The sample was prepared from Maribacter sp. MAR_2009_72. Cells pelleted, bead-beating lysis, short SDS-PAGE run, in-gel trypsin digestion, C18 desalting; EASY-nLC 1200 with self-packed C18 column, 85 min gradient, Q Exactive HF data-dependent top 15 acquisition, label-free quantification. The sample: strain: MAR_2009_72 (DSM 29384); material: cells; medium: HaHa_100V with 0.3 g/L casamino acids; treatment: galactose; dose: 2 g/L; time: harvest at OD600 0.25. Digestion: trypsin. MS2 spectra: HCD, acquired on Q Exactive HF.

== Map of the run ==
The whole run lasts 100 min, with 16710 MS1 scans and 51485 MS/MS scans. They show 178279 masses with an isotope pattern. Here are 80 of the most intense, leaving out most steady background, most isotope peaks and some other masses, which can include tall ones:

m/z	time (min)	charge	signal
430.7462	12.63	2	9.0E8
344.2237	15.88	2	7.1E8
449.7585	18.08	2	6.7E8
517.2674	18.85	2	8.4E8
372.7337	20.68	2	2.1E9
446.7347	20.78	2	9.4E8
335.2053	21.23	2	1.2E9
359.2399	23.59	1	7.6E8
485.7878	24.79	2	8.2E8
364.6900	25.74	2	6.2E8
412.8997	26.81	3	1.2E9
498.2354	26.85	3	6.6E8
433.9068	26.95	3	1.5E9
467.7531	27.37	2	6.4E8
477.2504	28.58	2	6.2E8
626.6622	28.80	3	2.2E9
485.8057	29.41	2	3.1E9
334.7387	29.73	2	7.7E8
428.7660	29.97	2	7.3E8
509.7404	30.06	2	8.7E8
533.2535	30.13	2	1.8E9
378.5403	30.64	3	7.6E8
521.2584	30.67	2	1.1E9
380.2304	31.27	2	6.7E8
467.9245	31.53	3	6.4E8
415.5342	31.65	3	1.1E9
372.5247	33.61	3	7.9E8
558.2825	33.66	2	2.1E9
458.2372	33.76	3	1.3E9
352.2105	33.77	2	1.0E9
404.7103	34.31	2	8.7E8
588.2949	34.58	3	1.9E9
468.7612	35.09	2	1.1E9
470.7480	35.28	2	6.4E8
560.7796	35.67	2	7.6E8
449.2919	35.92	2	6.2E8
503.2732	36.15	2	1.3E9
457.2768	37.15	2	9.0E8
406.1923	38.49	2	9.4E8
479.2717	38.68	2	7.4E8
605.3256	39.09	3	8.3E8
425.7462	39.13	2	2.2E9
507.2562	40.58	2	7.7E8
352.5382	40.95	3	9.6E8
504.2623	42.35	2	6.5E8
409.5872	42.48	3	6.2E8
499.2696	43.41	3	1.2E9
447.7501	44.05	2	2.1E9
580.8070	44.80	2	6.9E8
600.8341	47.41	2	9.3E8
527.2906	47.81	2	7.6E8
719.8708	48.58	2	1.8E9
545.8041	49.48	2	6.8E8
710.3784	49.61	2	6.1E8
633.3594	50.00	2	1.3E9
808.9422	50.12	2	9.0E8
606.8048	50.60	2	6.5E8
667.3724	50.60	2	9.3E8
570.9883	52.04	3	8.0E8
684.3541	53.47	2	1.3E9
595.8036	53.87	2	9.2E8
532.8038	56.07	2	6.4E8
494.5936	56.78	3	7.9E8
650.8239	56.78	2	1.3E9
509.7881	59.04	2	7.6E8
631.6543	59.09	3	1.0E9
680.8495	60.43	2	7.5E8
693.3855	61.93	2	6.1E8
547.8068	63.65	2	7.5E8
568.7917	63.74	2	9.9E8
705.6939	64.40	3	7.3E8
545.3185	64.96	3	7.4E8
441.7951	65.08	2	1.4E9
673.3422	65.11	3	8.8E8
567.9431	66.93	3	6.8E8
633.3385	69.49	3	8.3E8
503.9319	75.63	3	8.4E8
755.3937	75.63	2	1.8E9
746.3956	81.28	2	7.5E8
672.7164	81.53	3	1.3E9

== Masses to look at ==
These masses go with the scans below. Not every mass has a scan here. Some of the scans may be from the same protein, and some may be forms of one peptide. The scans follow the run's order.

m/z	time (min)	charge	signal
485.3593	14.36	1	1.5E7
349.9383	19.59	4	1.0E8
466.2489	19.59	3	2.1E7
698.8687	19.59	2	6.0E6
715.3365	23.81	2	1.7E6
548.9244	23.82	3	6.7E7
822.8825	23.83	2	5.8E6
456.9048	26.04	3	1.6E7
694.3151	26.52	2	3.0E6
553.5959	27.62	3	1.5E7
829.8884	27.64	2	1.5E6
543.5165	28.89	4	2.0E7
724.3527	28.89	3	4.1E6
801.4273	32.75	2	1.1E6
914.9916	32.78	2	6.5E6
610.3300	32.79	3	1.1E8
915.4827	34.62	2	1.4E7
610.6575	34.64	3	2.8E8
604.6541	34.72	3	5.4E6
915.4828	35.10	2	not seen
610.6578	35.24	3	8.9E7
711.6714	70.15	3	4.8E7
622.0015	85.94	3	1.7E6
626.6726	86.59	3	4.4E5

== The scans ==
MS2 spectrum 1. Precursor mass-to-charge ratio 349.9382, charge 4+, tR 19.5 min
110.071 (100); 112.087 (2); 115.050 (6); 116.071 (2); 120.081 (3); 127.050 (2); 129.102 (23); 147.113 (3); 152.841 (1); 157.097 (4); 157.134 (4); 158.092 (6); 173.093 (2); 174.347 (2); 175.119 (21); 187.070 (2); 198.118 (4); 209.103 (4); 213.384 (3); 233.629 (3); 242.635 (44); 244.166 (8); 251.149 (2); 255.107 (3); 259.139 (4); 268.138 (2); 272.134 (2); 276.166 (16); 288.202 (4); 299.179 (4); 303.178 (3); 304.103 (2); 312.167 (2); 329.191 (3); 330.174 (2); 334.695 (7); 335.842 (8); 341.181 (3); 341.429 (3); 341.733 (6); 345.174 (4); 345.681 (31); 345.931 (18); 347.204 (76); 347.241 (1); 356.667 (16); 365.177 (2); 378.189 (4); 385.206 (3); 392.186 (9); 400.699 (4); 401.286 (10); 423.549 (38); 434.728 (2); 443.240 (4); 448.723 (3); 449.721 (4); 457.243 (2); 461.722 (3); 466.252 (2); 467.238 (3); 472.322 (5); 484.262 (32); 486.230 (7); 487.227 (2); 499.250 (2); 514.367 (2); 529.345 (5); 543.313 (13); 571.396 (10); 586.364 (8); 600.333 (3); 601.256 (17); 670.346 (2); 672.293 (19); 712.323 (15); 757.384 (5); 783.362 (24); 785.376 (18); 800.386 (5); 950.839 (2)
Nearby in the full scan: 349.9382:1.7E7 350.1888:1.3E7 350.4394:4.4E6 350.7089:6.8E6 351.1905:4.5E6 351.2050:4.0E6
Ranked matches:
* KDRVDDALHATR: 99%
Protein: Chaperonin GroEL (groEL, A0ABY0TZC6, Maribacter dokdonensis)
Assigned peaks:
175.119  y1+
276.166  y2+
347.204  y3+
484.262  y4+
242.635  y4++
299.179  y5++
334.695  y6++
449.721  y8++
385.206  y10+++
423.549  y11+++
365.177  b6++
800.386  b7+
400.699  b7++
457.243  b8++
158.092  y1-NH3+
259.139  y2-NH3+
329.191  y3-H2O+
330.174  y3-NH3+
466.252  y4-H2O+
467.238  y4-NH3+
233.629  y4-H2O++
712.323  b6-NH3+
356.667  b6-NH3++
783.362  b7-NH3+
392.186  b7-NH3++
448.723  b8-NH3++
345.681  precursor-NH3++++
173.093  internal AT
187.070  internal DA
209.103  internal HA
251.149  internal LH
272.134  internal DR
486.230  internal DRVD
110.071  imm(H)
112.087  imm(R-NH3)
345.931  precursor-NH3++++ M+1

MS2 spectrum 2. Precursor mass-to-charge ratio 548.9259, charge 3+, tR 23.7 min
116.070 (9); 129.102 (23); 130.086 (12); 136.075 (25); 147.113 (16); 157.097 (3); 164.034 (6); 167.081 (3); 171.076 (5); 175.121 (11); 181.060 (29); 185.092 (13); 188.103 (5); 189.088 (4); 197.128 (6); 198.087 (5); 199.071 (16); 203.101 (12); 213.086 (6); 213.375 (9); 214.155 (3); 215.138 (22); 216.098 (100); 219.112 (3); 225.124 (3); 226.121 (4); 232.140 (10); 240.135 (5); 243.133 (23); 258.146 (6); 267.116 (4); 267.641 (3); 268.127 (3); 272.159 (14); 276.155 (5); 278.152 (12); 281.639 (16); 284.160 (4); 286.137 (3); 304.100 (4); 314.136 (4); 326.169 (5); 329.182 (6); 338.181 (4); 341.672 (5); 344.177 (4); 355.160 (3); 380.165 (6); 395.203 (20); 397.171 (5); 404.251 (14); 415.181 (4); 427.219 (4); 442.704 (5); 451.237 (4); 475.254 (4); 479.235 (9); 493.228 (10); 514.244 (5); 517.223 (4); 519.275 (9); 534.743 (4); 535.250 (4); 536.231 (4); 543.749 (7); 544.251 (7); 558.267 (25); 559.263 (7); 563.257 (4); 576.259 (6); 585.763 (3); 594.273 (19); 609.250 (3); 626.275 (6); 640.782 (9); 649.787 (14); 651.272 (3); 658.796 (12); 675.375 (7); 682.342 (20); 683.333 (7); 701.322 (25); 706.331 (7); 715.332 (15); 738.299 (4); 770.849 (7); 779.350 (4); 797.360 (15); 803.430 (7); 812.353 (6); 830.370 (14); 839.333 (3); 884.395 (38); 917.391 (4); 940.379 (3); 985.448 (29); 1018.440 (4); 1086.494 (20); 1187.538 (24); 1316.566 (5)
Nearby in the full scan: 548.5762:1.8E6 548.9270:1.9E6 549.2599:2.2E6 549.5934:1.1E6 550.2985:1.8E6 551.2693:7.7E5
Ranked matches:
* SQIETTTSDYDKEK: 99%
Protein: Chaperonin GroEL (groEL, A0ABY0TZC6, Maribacter dokdonensis)
Assigned peaks:
147.113  y1+
276.155  y2+
404.251  y3+
519.275  y4+
682.342  y5+
341.672  y5++
797.360  y6+
884.395  y7+
442.704  y7++
985.448  y8+
493.228  y8++
1086.494  y9+
543.749  y9++
1187.538  y10+
594.273  y10++
1316.566  y11+
658.796  y11++
715.332  y12++
216.098  b2+
329.182  b3+
559.263  b5+
129.102  y1-H2O+
130.086  y1-NH3+
258.146  y2-H2O+
779.350  y6-H2O+
534.743  y9-H2O++
585.763  y10-NH3++
649.787  y11-H2O++
706.331  y12-H2O++
770.849  y13-NH3++
198.087  b2-H2O+
199.071  b2-NH3+
188.103  a2+
171.076  internal TS-H2O
185.092  internal TT-H2O
189.088  internal TS
203.101  internal TT
215.138  internal IE-CO
225.124  internal IE-H2O
243.133  internal IE
536.231  internal YDKE
136.075  imm(Y)
544.251  y9++ M+1

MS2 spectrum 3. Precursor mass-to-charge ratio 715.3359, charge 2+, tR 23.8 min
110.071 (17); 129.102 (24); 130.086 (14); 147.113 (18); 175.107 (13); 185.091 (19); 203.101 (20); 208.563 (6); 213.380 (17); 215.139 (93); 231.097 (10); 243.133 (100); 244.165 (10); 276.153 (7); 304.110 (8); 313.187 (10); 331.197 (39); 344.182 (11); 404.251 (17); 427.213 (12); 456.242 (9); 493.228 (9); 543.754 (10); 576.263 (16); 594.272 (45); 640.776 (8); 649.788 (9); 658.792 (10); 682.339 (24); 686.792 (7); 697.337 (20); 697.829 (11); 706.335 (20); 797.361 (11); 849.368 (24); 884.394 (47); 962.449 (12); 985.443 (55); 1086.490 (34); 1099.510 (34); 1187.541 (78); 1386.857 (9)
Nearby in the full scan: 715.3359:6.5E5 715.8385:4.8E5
Compared with scan 2, this peptide measures about 215.10 Da lighter. The two peak together, so the shorter may have broken off the longer in the ion source. Recurring here: scan 2's y7+, y8+, y8++, y9+, y9++, y10+, y10++ and y11++.
Ranked matches:
* IETTTSDYDKEK: 99%
Protein: Chaperonin GroEL (groEL, A0ABY0TZC6, Maribacter dokdonensis)
Assigned peaks:
147.113  y1+
276.153  y2+
404.251  y3+
682.339  y5+
797.361  y6+
884.394  y7+
985.443  y8+
493.228  y8++
1086.490  y9+
543.754  y9++
1187.541  y10+
594.272  y10++
658.792  y11++
243.133  b2+
344.182  b3+
129.102  y1-H2O+
130.086  y1-NH3+
649.788  y11-H2O++
427.213  b4-H2O+
215.139  a2+
706.335  precursor-H2O++
175.107  internal TT-CO
185.091  internal TT-H2O
203.101  internal TT
231.097  internal ET

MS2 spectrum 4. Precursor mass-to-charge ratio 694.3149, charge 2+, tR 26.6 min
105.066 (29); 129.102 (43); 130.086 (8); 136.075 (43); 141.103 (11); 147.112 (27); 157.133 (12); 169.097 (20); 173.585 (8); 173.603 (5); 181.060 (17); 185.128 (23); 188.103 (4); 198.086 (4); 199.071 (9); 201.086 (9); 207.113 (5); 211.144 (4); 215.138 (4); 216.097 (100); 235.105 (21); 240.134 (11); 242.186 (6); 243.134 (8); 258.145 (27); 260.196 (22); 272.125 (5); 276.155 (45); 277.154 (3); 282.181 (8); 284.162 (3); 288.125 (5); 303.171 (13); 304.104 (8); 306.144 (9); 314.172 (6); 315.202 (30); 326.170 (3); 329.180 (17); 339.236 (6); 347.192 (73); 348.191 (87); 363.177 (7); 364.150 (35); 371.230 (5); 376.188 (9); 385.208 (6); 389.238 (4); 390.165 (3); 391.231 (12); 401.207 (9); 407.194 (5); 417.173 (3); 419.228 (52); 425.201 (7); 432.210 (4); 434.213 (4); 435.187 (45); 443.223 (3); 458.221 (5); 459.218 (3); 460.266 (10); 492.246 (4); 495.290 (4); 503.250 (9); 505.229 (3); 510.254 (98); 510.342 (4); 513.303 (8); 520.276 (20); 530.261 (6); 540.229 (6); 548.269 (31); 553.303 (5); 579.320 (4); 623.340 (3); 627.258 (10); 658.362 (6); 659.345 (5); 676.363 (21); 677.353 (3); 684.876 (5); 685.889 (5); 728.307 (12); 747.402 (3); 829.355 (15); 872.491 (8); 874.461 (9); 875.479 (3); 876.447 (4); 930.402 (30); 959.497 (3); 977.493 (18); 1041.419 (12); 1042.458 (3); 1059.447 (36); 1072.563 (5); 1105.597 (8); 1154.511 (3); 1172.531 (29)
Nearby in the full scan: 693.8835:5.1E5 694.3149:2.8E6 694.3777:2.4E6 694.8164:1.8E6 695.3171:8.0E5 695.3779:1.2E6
Compared with scan 2, the neutral mass is about 257.14 Da lighter. The peaks in common include scan 2's b2+, b3+ and y1+. Moved by the same mass: scan 2's y5+ to 425.201 (y3+ here), y6+ to 540.229 (y4+ here), y7+ to 627.258 (y5+ here), y8+ to 728.307 (y6+ here), y9+ to 829.355 (y7+ here).
Ranked matches:
* SQIETTTSDYDK: 99%
Protein: Chaperonin GroEL (groEL, A0ABY0TZC6, Maribacter dokdonensis)
Assigned peaks:
147.112  y1+
425.201  y3+
540.229  y4+
627.258  y5+
728.307  y6+
829.355  y7+
930.402  y8+
1059.447  y9+
1172.531  y10+
216.097  b2+
329.180  b3+
458.221  b4+
129.102  y1-H2O+
130.086  y1-NH3+
407.194  y3-H2O+
1154.511  y10-H2O+
198.086  b2-H2O+
199.071  b2-NH3+
188.103  a2+
136.075  imm(Y)

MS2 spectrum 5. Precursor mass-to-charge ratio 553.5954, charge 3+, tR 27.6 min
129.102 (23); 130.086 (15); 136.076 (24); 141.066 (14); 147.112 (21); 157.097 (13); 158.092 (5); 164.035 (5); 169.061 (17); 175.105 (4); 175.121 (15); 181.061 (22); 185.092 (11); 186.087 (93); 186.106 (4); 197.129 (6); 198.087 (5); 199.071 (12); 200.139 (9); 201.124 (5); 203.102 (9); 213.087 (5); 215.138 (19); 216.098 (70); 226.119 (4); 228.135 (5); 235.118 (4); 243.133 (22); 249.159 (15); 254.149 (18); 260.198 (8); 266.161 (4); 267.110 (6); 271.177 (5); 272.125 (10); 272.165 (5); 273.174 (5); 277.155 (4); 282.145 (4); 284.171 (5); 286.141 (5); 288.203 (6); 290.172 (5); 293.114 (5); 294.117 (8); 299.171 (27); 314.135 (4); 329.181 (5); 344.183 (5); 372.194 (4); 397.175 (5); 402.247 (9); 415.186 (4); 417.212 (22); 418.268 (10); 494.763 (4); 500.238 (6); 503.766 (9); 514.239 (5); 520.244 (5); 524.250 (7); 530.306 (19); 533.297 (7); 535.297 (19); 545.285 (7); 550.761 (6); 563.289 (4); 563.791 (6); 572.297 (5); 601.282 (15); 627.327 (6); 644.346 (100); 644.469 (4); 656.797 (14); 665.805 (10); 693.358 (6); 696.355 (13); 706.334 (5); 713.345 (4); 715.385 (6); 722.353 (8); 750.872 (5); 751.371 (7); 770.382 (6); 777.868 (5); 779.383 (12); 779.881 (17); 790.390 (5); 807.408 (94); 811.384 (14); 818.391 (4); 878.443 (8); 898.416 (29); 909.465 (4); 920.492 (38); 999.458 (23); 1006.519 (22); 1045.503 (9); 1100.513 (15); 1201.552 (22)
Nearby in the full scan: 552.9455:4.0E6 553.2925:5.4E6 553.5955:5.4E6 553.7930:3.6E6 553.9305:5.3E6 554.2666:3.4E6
Against scan 2, this peptide measures about 14.01 Da heavier. Shared peaks include scan 2's b2+, b3+ and y1+. Moved by the same mass: that scan's y2+ to 290.172, y3+ to 418.268, y4+ to 533.297, y5+ to 696.355, y6+ to 811.384.
Ranked matches:
* SQIETTTSDYDKE[+14.0157]K: 90%
Protein: Chaperonin GroEL (groEL, A0ABY0TZC6, Maribacter dokdonensis)
Assigned peaks:
147.112  y1+
290.172  y2+
418.268  y3+
533.297  y4+
696.355  y5+
811.384  y6+
898.416  y7+
999.458  y8+
500.238  y8++
1100.513  y9+
550.761  y9++
1201.552  y10+
601.282  y10++
665.805  y11++
722.353  y12++
216.098  b2+
329.181  b3+
129.102  y1-H2O+
130.086  y1-NH3+
272.165  y2-H2O+
201.124  y3-NH3++
656.797  y11-H2O++
713.345  y12-H2O++
777.868  y13-NH3++
198.087  b2-H2O+
199.071  b2-NH3+
344.183  internal IET
136.076  imm(Y)

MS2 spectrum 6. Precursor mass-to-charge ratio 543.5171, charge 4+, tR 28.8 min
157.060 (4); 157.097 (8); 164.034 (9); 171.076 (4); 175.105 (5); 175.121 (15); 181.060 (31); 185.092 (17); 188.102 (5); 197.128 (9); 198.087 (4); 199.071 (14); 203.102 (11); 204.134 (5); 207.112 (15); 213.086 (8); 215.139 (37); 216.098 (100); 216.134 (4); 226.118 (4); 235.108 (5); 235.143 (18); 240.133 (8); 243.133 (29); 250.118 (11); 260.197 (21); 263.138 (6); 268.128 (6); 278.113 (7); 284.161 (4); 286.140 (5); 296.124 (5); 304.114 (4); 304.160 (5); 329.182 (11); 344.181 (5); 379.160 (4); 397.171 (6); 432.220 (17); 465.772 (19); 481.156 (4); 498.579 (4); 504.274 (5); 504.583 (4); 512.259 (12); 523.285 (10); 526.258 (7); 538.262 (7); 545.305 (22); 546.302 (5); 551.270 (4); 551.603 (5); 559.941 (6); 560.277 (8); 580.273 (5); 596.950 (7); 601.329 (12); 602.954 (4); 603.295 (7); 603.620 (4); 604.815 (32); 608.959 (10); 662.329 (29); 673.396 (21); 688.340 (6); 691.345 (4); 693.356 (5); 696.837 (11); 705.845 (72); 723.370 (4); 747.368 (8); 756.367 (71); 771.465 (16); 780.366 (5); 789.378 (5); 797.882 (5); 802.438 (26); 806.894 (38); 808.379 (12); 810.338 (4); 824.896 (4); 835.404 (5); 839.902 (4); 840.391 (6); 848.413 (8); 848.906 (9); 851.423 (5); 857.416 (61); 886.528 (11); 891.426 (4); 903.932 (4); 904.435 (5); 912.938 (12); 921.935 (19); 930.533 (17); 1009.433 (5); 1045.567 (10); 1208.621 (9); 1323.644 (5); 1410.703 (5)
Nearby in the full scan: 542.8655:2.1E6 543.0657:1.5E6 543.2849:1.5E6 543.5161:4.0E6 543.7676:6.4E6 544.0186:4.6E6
Against scan 2, the neutral mass is about 526.28 Da heavier. Recurring here: that scan's b2+ and b3+. Moved by the same mass: scan 2's y1+ to 673.396 (y5+ here), y2+ to 802.438 (y6+ here), y3+ to 930.533 (y7+ here), y4+ to 1045.567 (y8+ here), y5+ to 1208.621 (y9+ here).
Ranked matches:
* SQIETTTSDYDKEKLQER: 99%
Protein: Chaperonin GroEL (groEL, A0ABY0TZC6, Maribacter dokdonensis)
Assigned peaks:
175.121  y1+
304.160  y2+
432.220  y3+
545.305  y4+
673.396  y5+
802.438  y6+
930.533  y7+
465.772  y7++
1045.567  y8+
523.285  y8++
1208.621  y9+
604.815  y9++
1323.644  y10+
662.329  y10++
1410.703  y11+
705.845  y11++
756.367  y12++
504.583  y12+++
806.894  y13++
538.262  y13+++
857.416  y14++
921.935  y15++
216.098  b2+
329.182  b3+
848.413  b8+
696.837  y11-H2O++
747.368  y12-H2O++
797.882  y13-H2O++
848.906  y14-NH3++
912.938  y15-H2O++
198.087  b2-H2O+
199.071  b2-NH3+
188.102  a2+
175.105  internal TT-CO
185.092  internal TT-H2O
203.102  internal TT
215.139  internal IE-CO
243.133  internal IE
304.114  internal TSD
344.181  internal IET
481.156  internal SDYD

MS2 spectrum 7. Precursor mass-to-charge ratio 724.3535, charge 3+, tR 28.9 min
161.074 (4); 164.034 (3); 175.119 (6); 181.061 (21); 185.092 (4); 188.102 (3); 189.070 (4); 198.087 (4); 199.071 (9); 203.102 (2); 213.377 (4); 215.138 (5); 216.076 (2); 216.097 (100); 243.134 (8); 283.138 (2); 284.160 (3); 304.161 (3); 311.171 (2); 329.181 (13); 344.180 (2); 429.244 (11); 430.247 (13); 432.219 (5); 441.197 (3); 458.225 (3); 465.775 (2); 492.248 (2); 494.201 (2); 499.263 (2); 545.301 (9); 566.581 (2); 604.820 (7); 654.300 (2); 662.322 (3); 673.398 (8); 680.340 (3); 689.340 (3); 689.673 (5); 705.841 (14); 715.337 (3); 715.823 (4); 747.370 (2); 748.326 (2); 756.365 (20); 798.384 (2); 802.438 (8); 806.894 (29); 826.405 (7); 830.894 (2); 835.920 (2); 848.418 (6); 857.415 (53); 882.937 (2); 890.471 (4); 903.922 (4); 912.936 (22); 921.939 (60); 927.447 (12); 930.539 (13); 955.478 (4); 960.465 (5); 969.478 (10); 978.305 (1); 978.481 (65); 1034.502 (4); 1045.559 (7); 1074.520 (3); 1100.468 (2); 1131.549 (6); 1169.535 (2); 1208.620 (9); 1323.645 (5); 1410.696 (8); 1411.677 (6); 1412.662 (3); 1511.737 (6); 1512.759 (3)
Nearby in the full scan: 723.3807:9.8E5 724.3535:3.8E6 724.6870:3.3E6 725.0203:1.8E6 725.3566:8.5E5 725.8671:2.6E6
Same neutral mass as scan 6, in a different charge state and at about the same time. Shared peaks include that scan's y10+, y10++, y11+, y11++, y12++, y13++, y14++ and y15++.
Ranked matches:
* SQIETTTSDYDKEKLQER: 99%
Protein: Chaperonin GroEL (groEL, A0ABY0TZC6, Maribacter dokdonensis)
Assigned peaks:
175.119  y1+
304.161  y2+
432.219  y3+
545.301  y4+
673.398  y5+
802.438  y6+
930.539  y7+
465.775  y7++
1045.559  y8+
1208.620  y9+
604.820  y9++
1323.645  y10+
662.322  y10++
1410.696  y11+
705.841  y11++
1511.737  y12+
756.365  y12++
806.894  y13++
857.415  y14++
921.939  y15++
978.481  y16++
216.097  b2+
329.181  b3+
458.225  b4+
747.370  y12-H2O++
798.384  y13-NH3++
848.418  y14-H2O++
912.936  y15-H2O++
969.478  y16-H2O++
198.087  b2-H2O+
199.071  b2-NH3+
311.171  b3-H2O+
441.197  b4-NH3+
188.102  a2+
185.092  internal TT-H2O
203.102  internal TT
215.138  internal IE-CO
243.134  internal IE
344.180  internal IET
Another precursor seems to contribute: GMEGFTTPETHNK (2+), giving b2+ 189.070, y4+ 499.263, y7+ 826.405, y8+ 927.447, y9+ 1074.520, y10+ 1131.549

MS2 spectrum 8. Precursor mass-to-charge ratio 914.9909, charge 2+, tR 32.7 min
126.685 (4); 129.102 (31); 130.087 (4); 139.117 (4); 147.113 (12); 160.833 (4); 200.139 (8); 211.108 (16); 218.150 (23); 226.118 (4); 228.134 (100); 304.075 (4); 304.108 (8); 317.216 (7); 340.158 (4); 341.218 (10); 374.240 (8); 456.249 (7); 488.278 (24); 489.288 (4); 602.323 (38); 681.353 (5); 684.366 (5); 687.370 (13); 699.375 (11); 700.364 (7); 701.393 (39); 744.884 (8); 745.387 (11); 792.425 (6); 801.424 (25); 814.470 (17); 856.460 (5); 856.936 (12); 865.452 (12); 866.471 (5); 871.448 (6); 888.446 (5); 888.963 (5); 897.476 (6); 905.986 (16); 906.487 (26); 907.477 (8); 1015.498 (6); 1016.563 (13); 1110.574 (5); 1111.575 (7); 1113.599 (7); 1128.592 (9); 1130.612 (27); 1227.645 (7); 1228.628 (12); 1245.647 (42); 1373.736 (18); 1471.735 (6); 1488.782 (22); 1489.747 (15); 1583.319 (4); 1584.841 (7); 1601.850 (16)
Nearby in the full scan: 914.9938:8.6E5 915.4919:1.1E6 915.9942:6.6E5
Ranked matches:
* VQIDKDNTTIVNGGGVAK: 99%
Protein: Chaperonin GroEL (groEL, A0ABY0TZC6, Maribacter dokdonensis)
Assigned peaks:
147.113  y1+
218.150  y2+
317.216  y3+
374.240  y4+
488.278  y6+
602.323  y7+
701.393  y8+
814.470  y9+
1016.563  y11+
1130.612  y12+
1245.647  y13+
1373.736  y14+
687.370  y14++
1488.782  y15+
744.884  y15++
1601.850  y16+
801.424  y16++
865.452  y17++
228.134  b2+
341.218  b3+
456.249  b4+
699.375  b6+
1015.498  b9+
1128.592  b10+
1227.645  b11+
129.102  y1-H2O+
130.087  y1-NH3+
684.366  y8-NH3+
1113.599  y12-NH3+
1228.628  y13-NH3+
1471.735  y15-NH3+
1584.841  y16-NH3+
792.425  y16-H2O++
856.460  y17-H2O++
856.936  y17-NH3++
211.108  b2-NH3+
681.353  b6-H2O+
1110.574  b10-H2O+
1111.575  b10-NH3+
200.139  a2+
905.986  precursor-H2O++
906.487  precursor-NH3++
745.387  y15++ M+1

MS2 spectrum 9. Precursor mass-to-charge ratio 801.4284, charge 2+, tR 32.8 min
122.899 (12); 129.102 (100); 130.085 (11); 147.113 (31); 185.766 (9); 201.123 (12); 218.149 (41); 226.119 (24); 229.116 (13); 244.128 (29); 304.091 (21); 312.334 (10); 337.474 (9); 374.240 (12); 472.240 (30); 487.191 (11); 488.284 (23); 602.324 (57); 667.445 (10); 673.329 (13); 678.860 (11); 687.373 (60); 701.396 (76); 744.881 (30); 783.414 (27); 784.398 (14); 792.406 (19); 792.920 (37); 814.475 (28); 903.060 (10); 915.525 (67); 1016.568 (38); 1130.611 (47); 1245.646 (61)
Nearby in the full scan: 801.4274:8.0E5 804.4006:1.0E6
Compared with scan 8, this peptide measures about 227.12 Da lighter. The two peak together, so the shorter may have broken off the longer in the ion source. Shared peaks include that scan's y7+, y8+, y9+, y11+, y12+, y13+, y14++ and y15++. Shifted by that mass: scan 8's b4+ to 229.116 (b2+ here), b6+ to 472.240 (b4+ here).
Ranked matches:
* IDKDNTTIVNGGGVAK: 99%
Protein: Chaperonin GroEL (groEL, A0ABY0TZC6, Maribacter dokdonensis)
Assigned peaks:
147.113  y1+
218.149  y2+
374.240  y4+
488.284  y6+
602.324  y7+
701.396  y8+
814.475  y9+
915.525  y10+
1016.568  y11+
1130.611  y12+
1245.646  y13+
687.373  y14++
744.881  y15++
229.116  b2+
472.240  b4+
129.102  y1-H2O+
130.085  y1-NH3+
678.860  y14-NH3++
201.123  a2+
792.920  precursor-NH3++
244.128  internal DK

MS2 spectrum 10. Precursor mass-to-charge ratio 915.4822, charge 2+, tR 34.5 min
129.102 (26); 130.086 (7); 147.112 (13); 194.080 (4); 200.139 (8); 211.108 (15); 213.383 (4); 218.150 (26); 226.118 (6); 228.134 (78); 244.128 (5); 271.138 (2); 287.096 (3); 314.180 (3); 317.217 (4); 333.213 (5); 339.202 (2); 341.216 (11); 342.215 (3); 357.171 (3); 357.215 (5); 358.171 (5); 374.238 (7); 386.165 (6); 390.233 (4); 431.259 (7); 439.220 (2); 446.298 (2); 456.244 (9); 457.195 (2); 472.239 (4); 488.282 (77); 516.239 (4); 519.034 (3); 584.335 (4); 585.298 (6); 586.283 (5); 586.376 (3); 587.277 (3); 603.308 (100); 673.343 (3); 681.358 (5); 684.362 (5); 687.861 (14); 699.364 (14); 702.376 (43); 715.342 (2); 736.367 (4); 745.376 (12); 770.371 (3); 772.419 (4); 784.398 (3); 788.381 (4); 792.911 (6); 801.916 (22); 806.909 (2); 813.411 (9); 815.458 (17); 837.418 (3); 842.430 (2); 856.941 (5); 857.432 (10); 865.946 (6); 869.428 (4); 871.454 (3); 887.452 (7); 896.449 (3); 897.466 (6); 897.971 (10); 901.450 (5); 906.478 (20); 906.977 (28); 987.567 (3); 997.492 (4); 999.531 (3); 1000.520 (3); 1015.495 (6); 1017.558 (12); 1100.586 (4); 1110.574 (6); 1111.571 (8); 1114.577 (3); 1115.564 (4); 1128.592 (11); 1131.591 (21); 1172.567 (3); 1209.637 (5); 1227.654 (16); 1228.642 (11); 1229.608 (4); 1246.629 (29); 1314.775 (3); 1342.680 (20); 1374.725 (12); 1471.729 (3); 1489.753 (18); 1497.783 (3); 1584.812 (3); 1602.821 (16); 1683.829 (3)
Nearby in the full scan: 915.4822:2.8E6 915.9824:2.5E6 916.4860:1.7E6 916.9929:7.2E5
Compared with scan 8, this peptide measures about 0.98 Da heavier. Recurring here: that scan's b9+, b10+, b11+, y1+, y2+, y3+, y4+ and y6+. Shifted by that mass: scan 8's y7+ to 603.308, y8+ to 702.376, y9+ to 815.458, y11+ to 1017.558, y12+ to 1131.591.
Ranked matches:
* VQIDKDNTTIVN[+0.9840]GGGVAK: 99%
Protein: Chaperonin GroEL (groEL, A0ABY0TZC6, Maribacter dokdonensis)
Assigned peaks:
147.112  y1+
218.150  y2+
317.217  y3+
374.238  y4+
431.259  y5+
488.282  y6+
603.308  y7+
702.376  y8+
815.458  y9+
1017.558  y11+
1131.591  y12+
1246.629  y13+
1374.725  y14+
687.861  y14++
1489.753  y15+
745.376  y15++
1602.821  y16+
801.916  y16++
865.946  y17++
228.134  b2+
341.216  b3+
456.244  b4+
584.335  b5+
699.364  b6+
813.411  b7+
1015.495  b9+
1128.592  b10+
1227.654  b11+
1342.680  b12+
806.909  b16++
1683.829  b17+
842.430  b17++
129.102  y1-H2O+
130.086  y1-NH3+
357.215  y4-NH3+
586.283  y7-NH3+
999.531  y11-H2O+
1000.520  y11-NH3+
1114.577  y12-NH3+
1229.608  y13-NH3+
1471.729  y15-H2O+
736.367  y15-H2O++
1584.812  y16-H2O+
792.911  y16-H2O++
856.941  y17-H2O++
857.432  y17-NH3++
211.108  b2-NH3+
439.220  b4-NH3+
681.358  b6-H2O+
896.449  b8-H2O+
997.492  b9-H2O+
1110.574  b10-H2O+
1111.571  b10-NH3+
1209.637  b11-H2O+
200.139  a2+
1100.586  a10+
906.478  precursor-H2O++
906.977  precursor-NH3++
244.128  internal DK
271.138  internal GGGV
287.096  internal N[+0.9840]GGG
358.171  internal KDN
472.239  internal IDKD

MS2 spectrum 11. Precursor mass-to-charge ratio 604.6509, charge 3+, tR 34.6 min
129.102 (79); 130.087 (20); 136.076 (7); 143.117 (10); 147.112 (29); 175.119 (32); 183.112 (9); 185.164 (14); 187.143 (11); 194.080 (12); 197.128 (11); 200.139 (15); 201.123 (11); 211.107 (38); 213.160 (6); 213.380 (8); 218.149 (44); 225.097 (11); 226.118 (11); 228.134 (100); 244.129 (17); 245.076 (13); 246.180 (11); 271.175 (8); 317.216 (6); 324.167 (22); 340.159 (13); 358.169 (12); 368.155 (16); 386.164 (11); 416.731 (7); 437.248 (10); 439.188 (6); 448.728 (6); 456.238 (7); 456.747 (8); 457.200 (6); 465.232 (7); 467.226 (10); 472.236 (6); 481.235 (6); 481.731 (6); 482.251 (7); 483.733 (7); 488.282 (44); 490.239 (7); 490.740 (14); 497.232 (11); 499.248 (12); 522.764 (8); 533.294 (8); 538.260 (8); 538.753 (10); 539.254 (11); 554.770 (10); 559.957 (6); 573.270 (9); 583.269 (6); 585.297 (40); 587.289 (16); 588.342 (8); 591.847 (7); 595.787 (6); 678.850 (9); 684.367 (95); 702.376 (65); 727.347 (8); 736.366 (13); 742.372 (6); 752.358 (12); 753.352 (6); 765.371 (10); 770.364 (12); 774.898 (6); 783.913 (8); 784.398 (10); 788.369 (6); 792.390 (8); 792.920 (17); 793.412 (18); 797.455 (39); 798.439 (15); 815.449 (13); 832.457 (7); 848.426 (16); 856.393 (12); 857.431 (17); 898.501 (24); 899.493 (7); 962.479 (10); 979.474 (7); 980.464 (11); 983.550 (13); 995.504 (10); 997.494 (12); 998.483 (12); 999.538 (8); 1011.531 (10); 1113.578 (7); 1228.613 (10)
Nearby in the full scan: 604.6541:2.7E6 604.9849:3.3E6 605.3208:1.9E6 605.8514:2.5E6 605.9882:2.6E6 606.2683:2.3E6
Against scan 8, the neutral mass is about 17.04 Da lighter. Shared peaks include scan 8's b2+, b4+, y1+, y2+, y3+ and y6+. Moved by the same mass: scan 8's y7+ to 585.297, y8+ to 684.367, y11+ to 999.538, y12+ to 1113.578, y13+ to 1228.613.
Ranked matches:
* VQIDKDNTTIVN[-17.0265]GGGVAK: 75%
Protein: Chaperonin GroEL (groEL, A0ABY0TZC6, Maribacter dokdonensis), if the peptide is right
Assigned peaks:
147.112  y1+
218.149  y2+
317.216  y3+
488.282  y6+
585.297  y7+
684.367  y8+
797.455  y9+
898.501  y10+
999.538  y11+
1113.578  y12+
1228.613  y13+
678.850  y14++
736.366  y15++
792.920  y16++
228.134  b2+
456.238  b4+
129.102  y1-H2O+
130.087  y1-NH3+
201.123  y2-NH3+
783.913  y16-H2O++
784.398  y16-NH3++
848.426  y17-NH3++
211.107  b2-NH3+
448.728  b8-H2O++
997.494  b9-H2O+
998.483  b9-NH3+
499.248  b9-H2O++
200.139  a2+
185.164  internal IV-CO
213.160  internal IV
244.129  internal DK
358.169  internal KDN
472.236  internal IDKD

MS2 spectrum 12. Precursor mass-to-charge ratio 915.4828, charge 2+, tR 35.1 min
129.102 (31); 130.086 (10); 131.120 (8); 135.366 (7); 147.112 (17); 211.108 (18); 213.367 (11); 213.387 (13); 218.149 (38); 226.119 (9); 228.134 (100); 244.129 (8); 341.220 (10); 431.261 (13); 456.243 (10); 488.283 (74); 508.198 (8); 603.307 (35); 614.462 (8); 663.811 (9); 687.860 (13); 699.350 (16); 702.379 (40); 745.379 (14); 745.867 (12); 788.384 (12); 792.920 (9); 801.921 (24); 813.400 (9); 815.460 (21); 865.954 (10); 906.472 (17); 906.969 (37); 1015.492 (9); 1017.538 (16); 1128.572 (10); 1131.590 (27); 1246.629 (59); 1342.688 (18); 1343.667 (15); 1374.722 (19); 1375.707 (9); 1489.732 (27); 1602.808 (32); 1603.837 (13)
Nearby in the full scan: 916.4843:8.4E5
The same precursor as scan 10. The peaks in common include that scan's y13+, y14+, y14++, y15+, y15++, y16+, y16++ and y17++.
Ranked matches:
* VQIDKDNTTIVN[+0.9840]GGGVAK: 99%
Protein: Chaperonin GroEL (groEL, A0ABY0TZC6, Maribacter dokdonensis)
Assigned peaks:
147.112  y1+
218.149  y2+
431.261  y5+
488.283  y6+
603.307  y7+
702.379  y8+
815.460  y9+
1017.538  y11+
1131.590  y12+
1246.629  y13+
1374.722  y14+
687.860  y14++
1489.732  y15+
745.379  y15++
1602.808  y16+
801.921  y16++
865.954  y17++
228.134  b2+
341.220  b3+
456.243  b4+
813.400  b7+
1015.492  b9+
1128.572  b10+
1342.688  b12+
129.102  y1-H2O+
130.086  y1-NH3+
792.920  y16-H2O++
211.108  b2-NH3+
906.472  precursor-H2O++
906.969  precursor-NH3++
244.129  internal DK

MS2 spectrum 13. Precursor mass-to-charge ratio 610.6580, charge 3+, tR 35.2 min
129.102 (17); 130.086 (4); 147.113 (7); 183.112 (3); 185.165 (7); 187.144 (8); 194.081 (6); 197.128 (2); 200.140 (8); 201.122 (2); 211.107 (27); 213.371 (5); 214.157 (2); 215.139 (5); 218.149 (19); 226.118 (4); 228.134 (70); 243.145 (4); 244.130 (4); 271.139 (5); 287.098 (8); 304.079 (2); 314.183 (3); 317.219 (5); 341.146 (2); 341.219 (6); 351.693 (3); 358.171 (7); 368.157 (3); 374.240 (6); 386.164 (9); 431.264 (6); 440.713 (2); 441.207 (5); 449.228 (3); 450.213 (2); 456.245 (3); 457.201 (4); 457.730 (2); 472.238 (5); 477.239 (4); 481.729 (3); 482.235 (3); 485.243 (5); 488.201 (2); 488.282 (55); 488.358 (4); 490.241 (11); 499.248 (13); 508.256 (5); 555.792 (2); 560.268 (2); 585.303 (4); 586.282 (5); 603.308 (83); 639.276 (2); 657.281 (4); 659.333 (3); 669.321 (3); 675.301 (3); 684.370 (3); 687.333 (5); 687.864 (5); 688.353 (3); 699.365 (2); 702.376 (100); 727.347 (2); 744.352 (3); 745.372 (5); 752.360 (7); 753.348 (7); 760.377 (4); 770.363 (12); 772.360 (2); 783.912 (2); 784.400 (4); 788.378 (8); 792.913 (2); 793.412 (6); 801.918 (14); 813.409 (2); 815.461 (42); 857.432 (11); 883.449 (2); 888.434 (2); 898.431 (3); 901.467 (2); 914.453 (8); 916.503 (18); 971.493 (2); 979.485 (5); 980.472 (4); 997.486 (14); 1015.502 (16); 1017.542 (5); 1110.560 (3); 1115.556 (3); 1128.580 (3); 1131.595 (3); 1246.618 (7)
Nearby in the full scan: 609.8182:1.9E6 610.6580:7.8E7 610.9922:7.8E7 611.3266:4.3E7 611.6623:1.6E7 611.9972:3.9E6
The same neutral mass as scan 12, at another charge and at about the same time. Recurring here: that scan's y8+, y9+, y11+, y12+, y13+, y14++, y15++ and y16++.
Ranked matches:
* VQIDKDNTTIVN[+0.9840]GGGVAK: 99%
Protein: Chaperonin GroEL (groEL, A0ABY0TZC6, Maribacter dokdonensis)
Assigned peaks:
147.113  y1+
218.149  y2+
317.219  y3+
374.240  y4+
431.264  y5+
488.282  y6+
603.308  y7+
702.376  y8+
351.693  y8++
815.461  y9+
916.503  y10+
1017.542  y11+
1131.595  y12+
1246.618  y13+
687.864  y14++
745.372  y15++
801.918  y16++
228.134  b2+
341.219  b3+
456.245  b4+
699.365  b6+
813.409  b7+
914.453  b8+
457.730  b8++
1015.502  b9+
508.256  b9++
1128.580  b10+
129.102  y1-H2O+
130.086  y1-NH3+
201.122  y2-NH3+
586.282  y7-NH3+
792.913  y16-H2O++
793.412  y16-NH3++
857.432  y17-NH3++
211.107  b2-NH3+
997.486  b9-H2O+
499.248  b9-H2O++
555.792  b10-H2O++
200.140  a2+
187.144  internal TI-CO
197.128  internal TI-H2O
215.139  internal TI
244.130  internal DK
271.139  internal GGGV
287.098  internal N[+0.9840]GGG
358.171  internal KDN
472.238  internal IDKD

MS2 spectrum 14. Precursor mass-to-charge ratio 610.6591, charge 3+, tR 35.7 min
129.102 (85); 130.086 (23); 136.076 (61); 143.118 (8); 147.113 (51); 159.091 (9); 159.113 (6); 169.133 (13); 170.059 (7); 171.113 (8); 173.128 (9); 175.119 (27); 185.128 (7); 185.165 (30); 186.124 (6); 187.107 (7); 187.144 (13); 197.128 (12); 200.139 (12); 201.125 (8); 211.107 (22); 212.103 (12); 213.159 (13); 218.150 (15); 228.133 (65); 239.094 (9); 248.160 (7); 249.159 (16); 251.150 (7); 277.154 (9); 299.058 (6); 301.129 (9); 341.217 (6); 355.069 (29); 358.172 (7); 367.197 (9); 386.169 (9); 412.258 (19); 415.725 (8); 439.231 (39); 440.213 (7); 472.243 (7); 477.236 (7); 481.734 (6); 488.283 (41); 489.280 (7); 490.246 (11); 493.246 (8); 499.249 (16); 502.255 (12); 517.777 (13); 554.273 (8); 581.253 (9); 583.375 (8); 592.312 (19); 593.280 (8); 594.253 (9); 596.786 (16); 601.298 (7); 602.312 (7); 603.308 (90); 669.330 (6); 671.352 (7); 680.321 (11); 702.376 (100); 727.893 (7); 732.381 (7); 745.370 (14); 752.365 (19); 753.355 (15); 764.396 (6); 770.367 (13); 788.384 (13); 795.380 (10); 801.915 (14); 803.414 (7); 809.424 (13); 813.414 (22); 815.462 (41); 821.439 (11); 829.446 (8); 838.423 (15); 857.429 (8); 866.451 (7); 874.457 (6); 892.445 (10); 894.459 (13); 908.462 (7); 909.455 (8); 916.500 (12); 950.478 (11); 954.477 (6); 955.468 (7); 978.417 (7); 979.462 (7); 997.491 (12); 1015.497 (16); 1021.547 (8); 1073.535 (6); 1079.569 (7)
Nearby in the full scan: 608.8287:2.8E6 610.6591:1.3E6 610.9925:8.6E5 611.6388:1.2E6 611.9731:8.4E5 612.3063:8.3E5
The same precursor as scan 13. Shared peaks include that scan's y2+, y6+, y7+, y8+, y9+, y10+, y15++ and y16++.
Ranked matches:
* VQIDKDNTTIVN[+0.9840]GGGVAK: 99%
Protein: Chaperonin GroEL (groEL, A0ABY0TZC6, Maribacter dokdonensis)
Assigned peaks:
147.113  y1+
218.150  y2+
159.113  y3++
488.283  y6+
603.308  y7+
702.376  y8+
815.462  y9+
916.500  y10+
745.370  y15++
801.915  y16++
228.133  b2+
341.217  b3+
813.414  b7+
1015.497  b9+
129.102  y1-H2O+
130.086  y1-NH3+
201.125  y2-NH3+
857.429  y17-NH3++
211.107  b2-NH3+
997.491  b9-H2O+
499.249  b9-H2O++
200.139  a2+
358.172  internal KDN

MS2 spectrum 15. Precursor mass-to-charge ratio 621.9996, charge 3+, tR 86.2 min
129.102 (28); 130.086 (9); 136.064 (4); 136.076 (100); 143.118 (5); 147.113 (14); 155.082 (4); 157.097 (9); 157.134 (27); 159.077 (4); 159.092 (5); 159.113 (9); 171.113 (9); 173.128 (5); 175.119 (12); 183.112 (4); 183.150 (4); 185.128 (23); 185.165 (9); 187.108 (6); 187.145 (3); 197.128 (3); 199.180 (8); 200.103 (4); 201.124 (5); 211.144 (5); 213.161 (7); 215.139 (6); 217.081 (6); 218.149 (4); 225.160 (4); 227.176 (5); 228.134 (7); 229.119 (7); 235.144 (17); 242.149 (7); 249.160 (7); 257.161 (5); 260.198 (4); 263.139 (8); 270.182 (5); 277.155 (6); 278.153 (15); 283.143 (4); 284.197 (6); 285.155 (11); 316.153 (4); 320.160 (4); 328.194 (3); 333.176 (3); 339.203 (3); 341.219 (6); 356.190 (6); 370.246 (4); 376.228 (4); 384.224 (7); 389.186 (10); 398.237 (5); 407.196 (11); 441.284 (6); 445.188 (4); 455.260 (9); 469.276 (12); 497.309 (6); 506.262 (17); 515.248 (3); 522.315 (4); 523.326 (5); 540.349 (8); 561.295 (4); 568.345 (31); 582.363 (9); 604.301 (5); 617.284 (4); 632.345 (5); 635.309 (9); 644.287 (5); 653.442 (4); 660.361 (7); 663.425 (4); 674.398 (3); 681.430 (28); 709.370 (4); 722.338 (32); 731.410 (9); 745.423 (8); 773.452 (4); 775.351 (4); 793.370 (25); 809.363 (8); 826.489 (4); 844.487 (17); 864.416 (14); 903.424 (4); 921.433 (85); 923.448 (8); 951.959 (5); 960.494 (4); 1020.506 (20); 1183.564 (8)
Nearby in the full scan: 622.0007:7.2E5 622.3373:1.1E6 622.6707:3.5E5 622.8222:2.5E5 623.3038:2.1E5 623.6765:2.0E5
Ranked matches:
* LAGGVAVLYVGAASEVEMK: 99%
Protein: Chaperonin GroEL (groEL, A0ABY0TZC6, Maribacter dokdonensis)
Assigned peaks:
147.113  y1+
278.153  y2+
407.196  y3+
506.262  y4+
635.309  y5+
722.338  y6+
793.370  y7+
864.416  y8+
921.433  y9+
1020.506  y10+
1183.564  y11+
185.128  b2+
242.149  b3+
398.237  b5+
469.276  b6+
568.345  b7+
681.430  b8+
844.487  b9+
129.102  y1-H2O+
130.086  y1-NH3+
389.186  y3-H2O+
903.424  y9-H2O+
663.425  b8-H2O+
826.489  b9-H2O+
157.134  a2+
370.246  a5+
441.284  a6+
540.349  a7+
143.118  internal VA-CO
157.097  internal GV
159.077  internal AS
171.113  internal VA
185.165  internal VL-CO
200.103  internal GAA
201.124  internal EV-CO
213.161  internal VL
217.081  internal SE
228.134  internal GVA
229.119  internal EV
235.144  internal YV-CO
249.160  internal LY-CO
263.139  internal YV
270.182  internal VAV
277.155  internal LY
284.197  internal AVL
285.155  internal AGGV
320.160  internal YVG
136.076  imm(Y)

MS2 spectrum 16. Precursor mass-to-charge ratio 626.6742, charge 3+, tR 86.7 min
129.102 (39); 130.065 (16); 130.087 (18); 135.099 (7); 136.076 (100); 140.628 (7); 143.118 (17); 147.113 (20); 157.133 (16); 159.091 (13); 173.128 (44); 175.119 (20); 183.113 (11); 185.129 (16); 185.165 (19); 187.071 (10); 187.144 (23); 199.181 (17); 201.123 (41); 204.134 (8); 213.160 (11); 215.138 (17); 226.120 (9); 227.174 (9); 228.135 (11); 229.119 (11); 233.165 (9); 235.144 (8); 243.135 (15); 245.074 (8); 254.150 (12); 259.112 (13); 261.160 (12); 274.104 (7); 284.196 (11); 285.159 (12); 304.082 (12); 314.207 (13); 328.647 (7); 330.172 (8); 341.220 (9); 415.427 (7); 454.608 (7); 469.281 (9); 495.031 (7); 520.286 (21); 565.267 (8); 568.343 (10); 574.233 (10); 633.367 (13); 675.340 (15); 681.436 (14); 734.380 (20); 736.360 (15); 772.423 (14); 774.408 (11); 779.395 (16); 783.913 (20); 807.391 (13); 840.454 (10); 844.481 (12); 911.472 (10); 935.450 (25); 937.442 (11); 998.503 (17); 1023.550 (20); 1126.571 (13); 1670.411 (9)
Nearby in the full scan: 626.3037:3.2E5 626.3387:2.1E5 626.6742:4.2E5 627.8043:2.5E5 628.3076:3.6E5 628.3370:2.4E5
Compared with scan 15, this peptide measures about 14.02 Da heavier. The peaks in common include scan 15's b2+, b6+, b7+, b8+, b9+ and y1+. Moved by the same mass: that scan's y4+ to 520.286, y6+ to 736.360, y7+ to 807.391, y9+ to 935.450.
Ranked matches:
* LAGGVAVLYVGAASEVE[+14.0157]MK: 80%
* LAGGVAVLYVGAASE[+14.0157]VEMK: 5%
Protein: Chaperonin GroEL (groEL, A0ABY0TZC6, Maribacter dokdonensis)
Assigned peaks (top candidate):
147.113  y1+
520.286  y4+
736.360  y6+
807.391  y7+
935.450  y9+
185.129  b2+
469.281  b6+
568.343  b7+
681.436  b8+
844.481  b9+
129.102  y1-H2O+
130.087  y1-NH3+
157.133  a2+
228.135  internal GVA
284.196  internal AVL
285.159  internal AGGV
136.076  imm(Y)

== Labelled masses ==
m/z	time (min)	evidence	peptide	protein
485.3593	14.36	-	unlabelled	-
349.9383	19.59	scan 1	KDRVDDALHATR	groEL
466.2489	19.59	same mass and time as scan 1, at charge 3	KDRVDDALHATR	groEL
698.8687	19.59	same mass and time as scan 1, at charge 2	KDRVDDALHATR	groEL
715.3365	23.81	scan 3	IETTTSDYDKEK	groEL
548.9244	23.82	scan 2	SQIETTTSDYDKEK	groEL
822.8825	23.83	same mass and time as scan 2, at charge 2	SQIETTTSDYDKEK	groEL
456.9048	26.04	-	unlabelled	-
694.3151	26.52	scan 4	SQIETTTSDYDK	groEL
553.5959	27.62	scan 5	SQIETTTSDYDKE[+14.0157]K	groEL
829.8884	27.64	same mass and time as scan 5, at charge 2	SQIETTTSDYDKE[+14.0157]K	groEL
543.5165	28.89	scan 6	SQIETTTSDYDKEKLQER	groEL
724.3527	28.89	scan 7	SQIETTTSDYDKEKLQER	groEL
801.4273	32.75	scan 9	IDKDNTTIVNGGGVAK	groEL
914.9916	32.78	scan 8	VQIDKDNTTIVNGGGVAK	groEL
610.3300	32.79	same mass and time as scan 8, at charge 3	VQIDKDNTTIVNGGGVAK	groEL
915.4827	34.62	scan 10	VQIDKDNTTIVN[+0.9840]GGGVAK	groEL
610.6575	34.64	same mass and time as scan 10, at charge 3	VQIDKDNTTIVN[+0.9840]GGGVAK	groEL
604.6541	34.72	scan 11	VQIDKDNTTIVN[-17.0265]GGGVAK (uncertain)	groEL, if the peptide is right
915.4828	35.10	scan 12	VQIDKDNTTIVN[+0.9840]GGGVAK	groEL
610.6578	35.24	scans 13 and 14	VQIDKDNTTIVN[+0.9840]GGGVAK	groEL
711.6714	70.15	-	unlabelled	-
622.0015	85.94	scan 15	LAGGVAVLYVGAASEVEMK	groEL
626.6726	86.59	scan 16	LAGGVAVLYVGAASEVE[+14.0157]MK (site uncertain)	groEL

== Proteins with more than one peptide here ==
- Scans 1, 2, 3, 4, 5, 6, 7, 8, 9, 10, 12, 13, 14, 15 and 16: 8 peptides of Chaperonin GroEL (groEL, A0ABY0TZC6, Maribacter dokdonensis). These scans cover residues 323-340, 351-368, 372-390 and 393-404 of its 544 residues. Scan 11 may belong here too.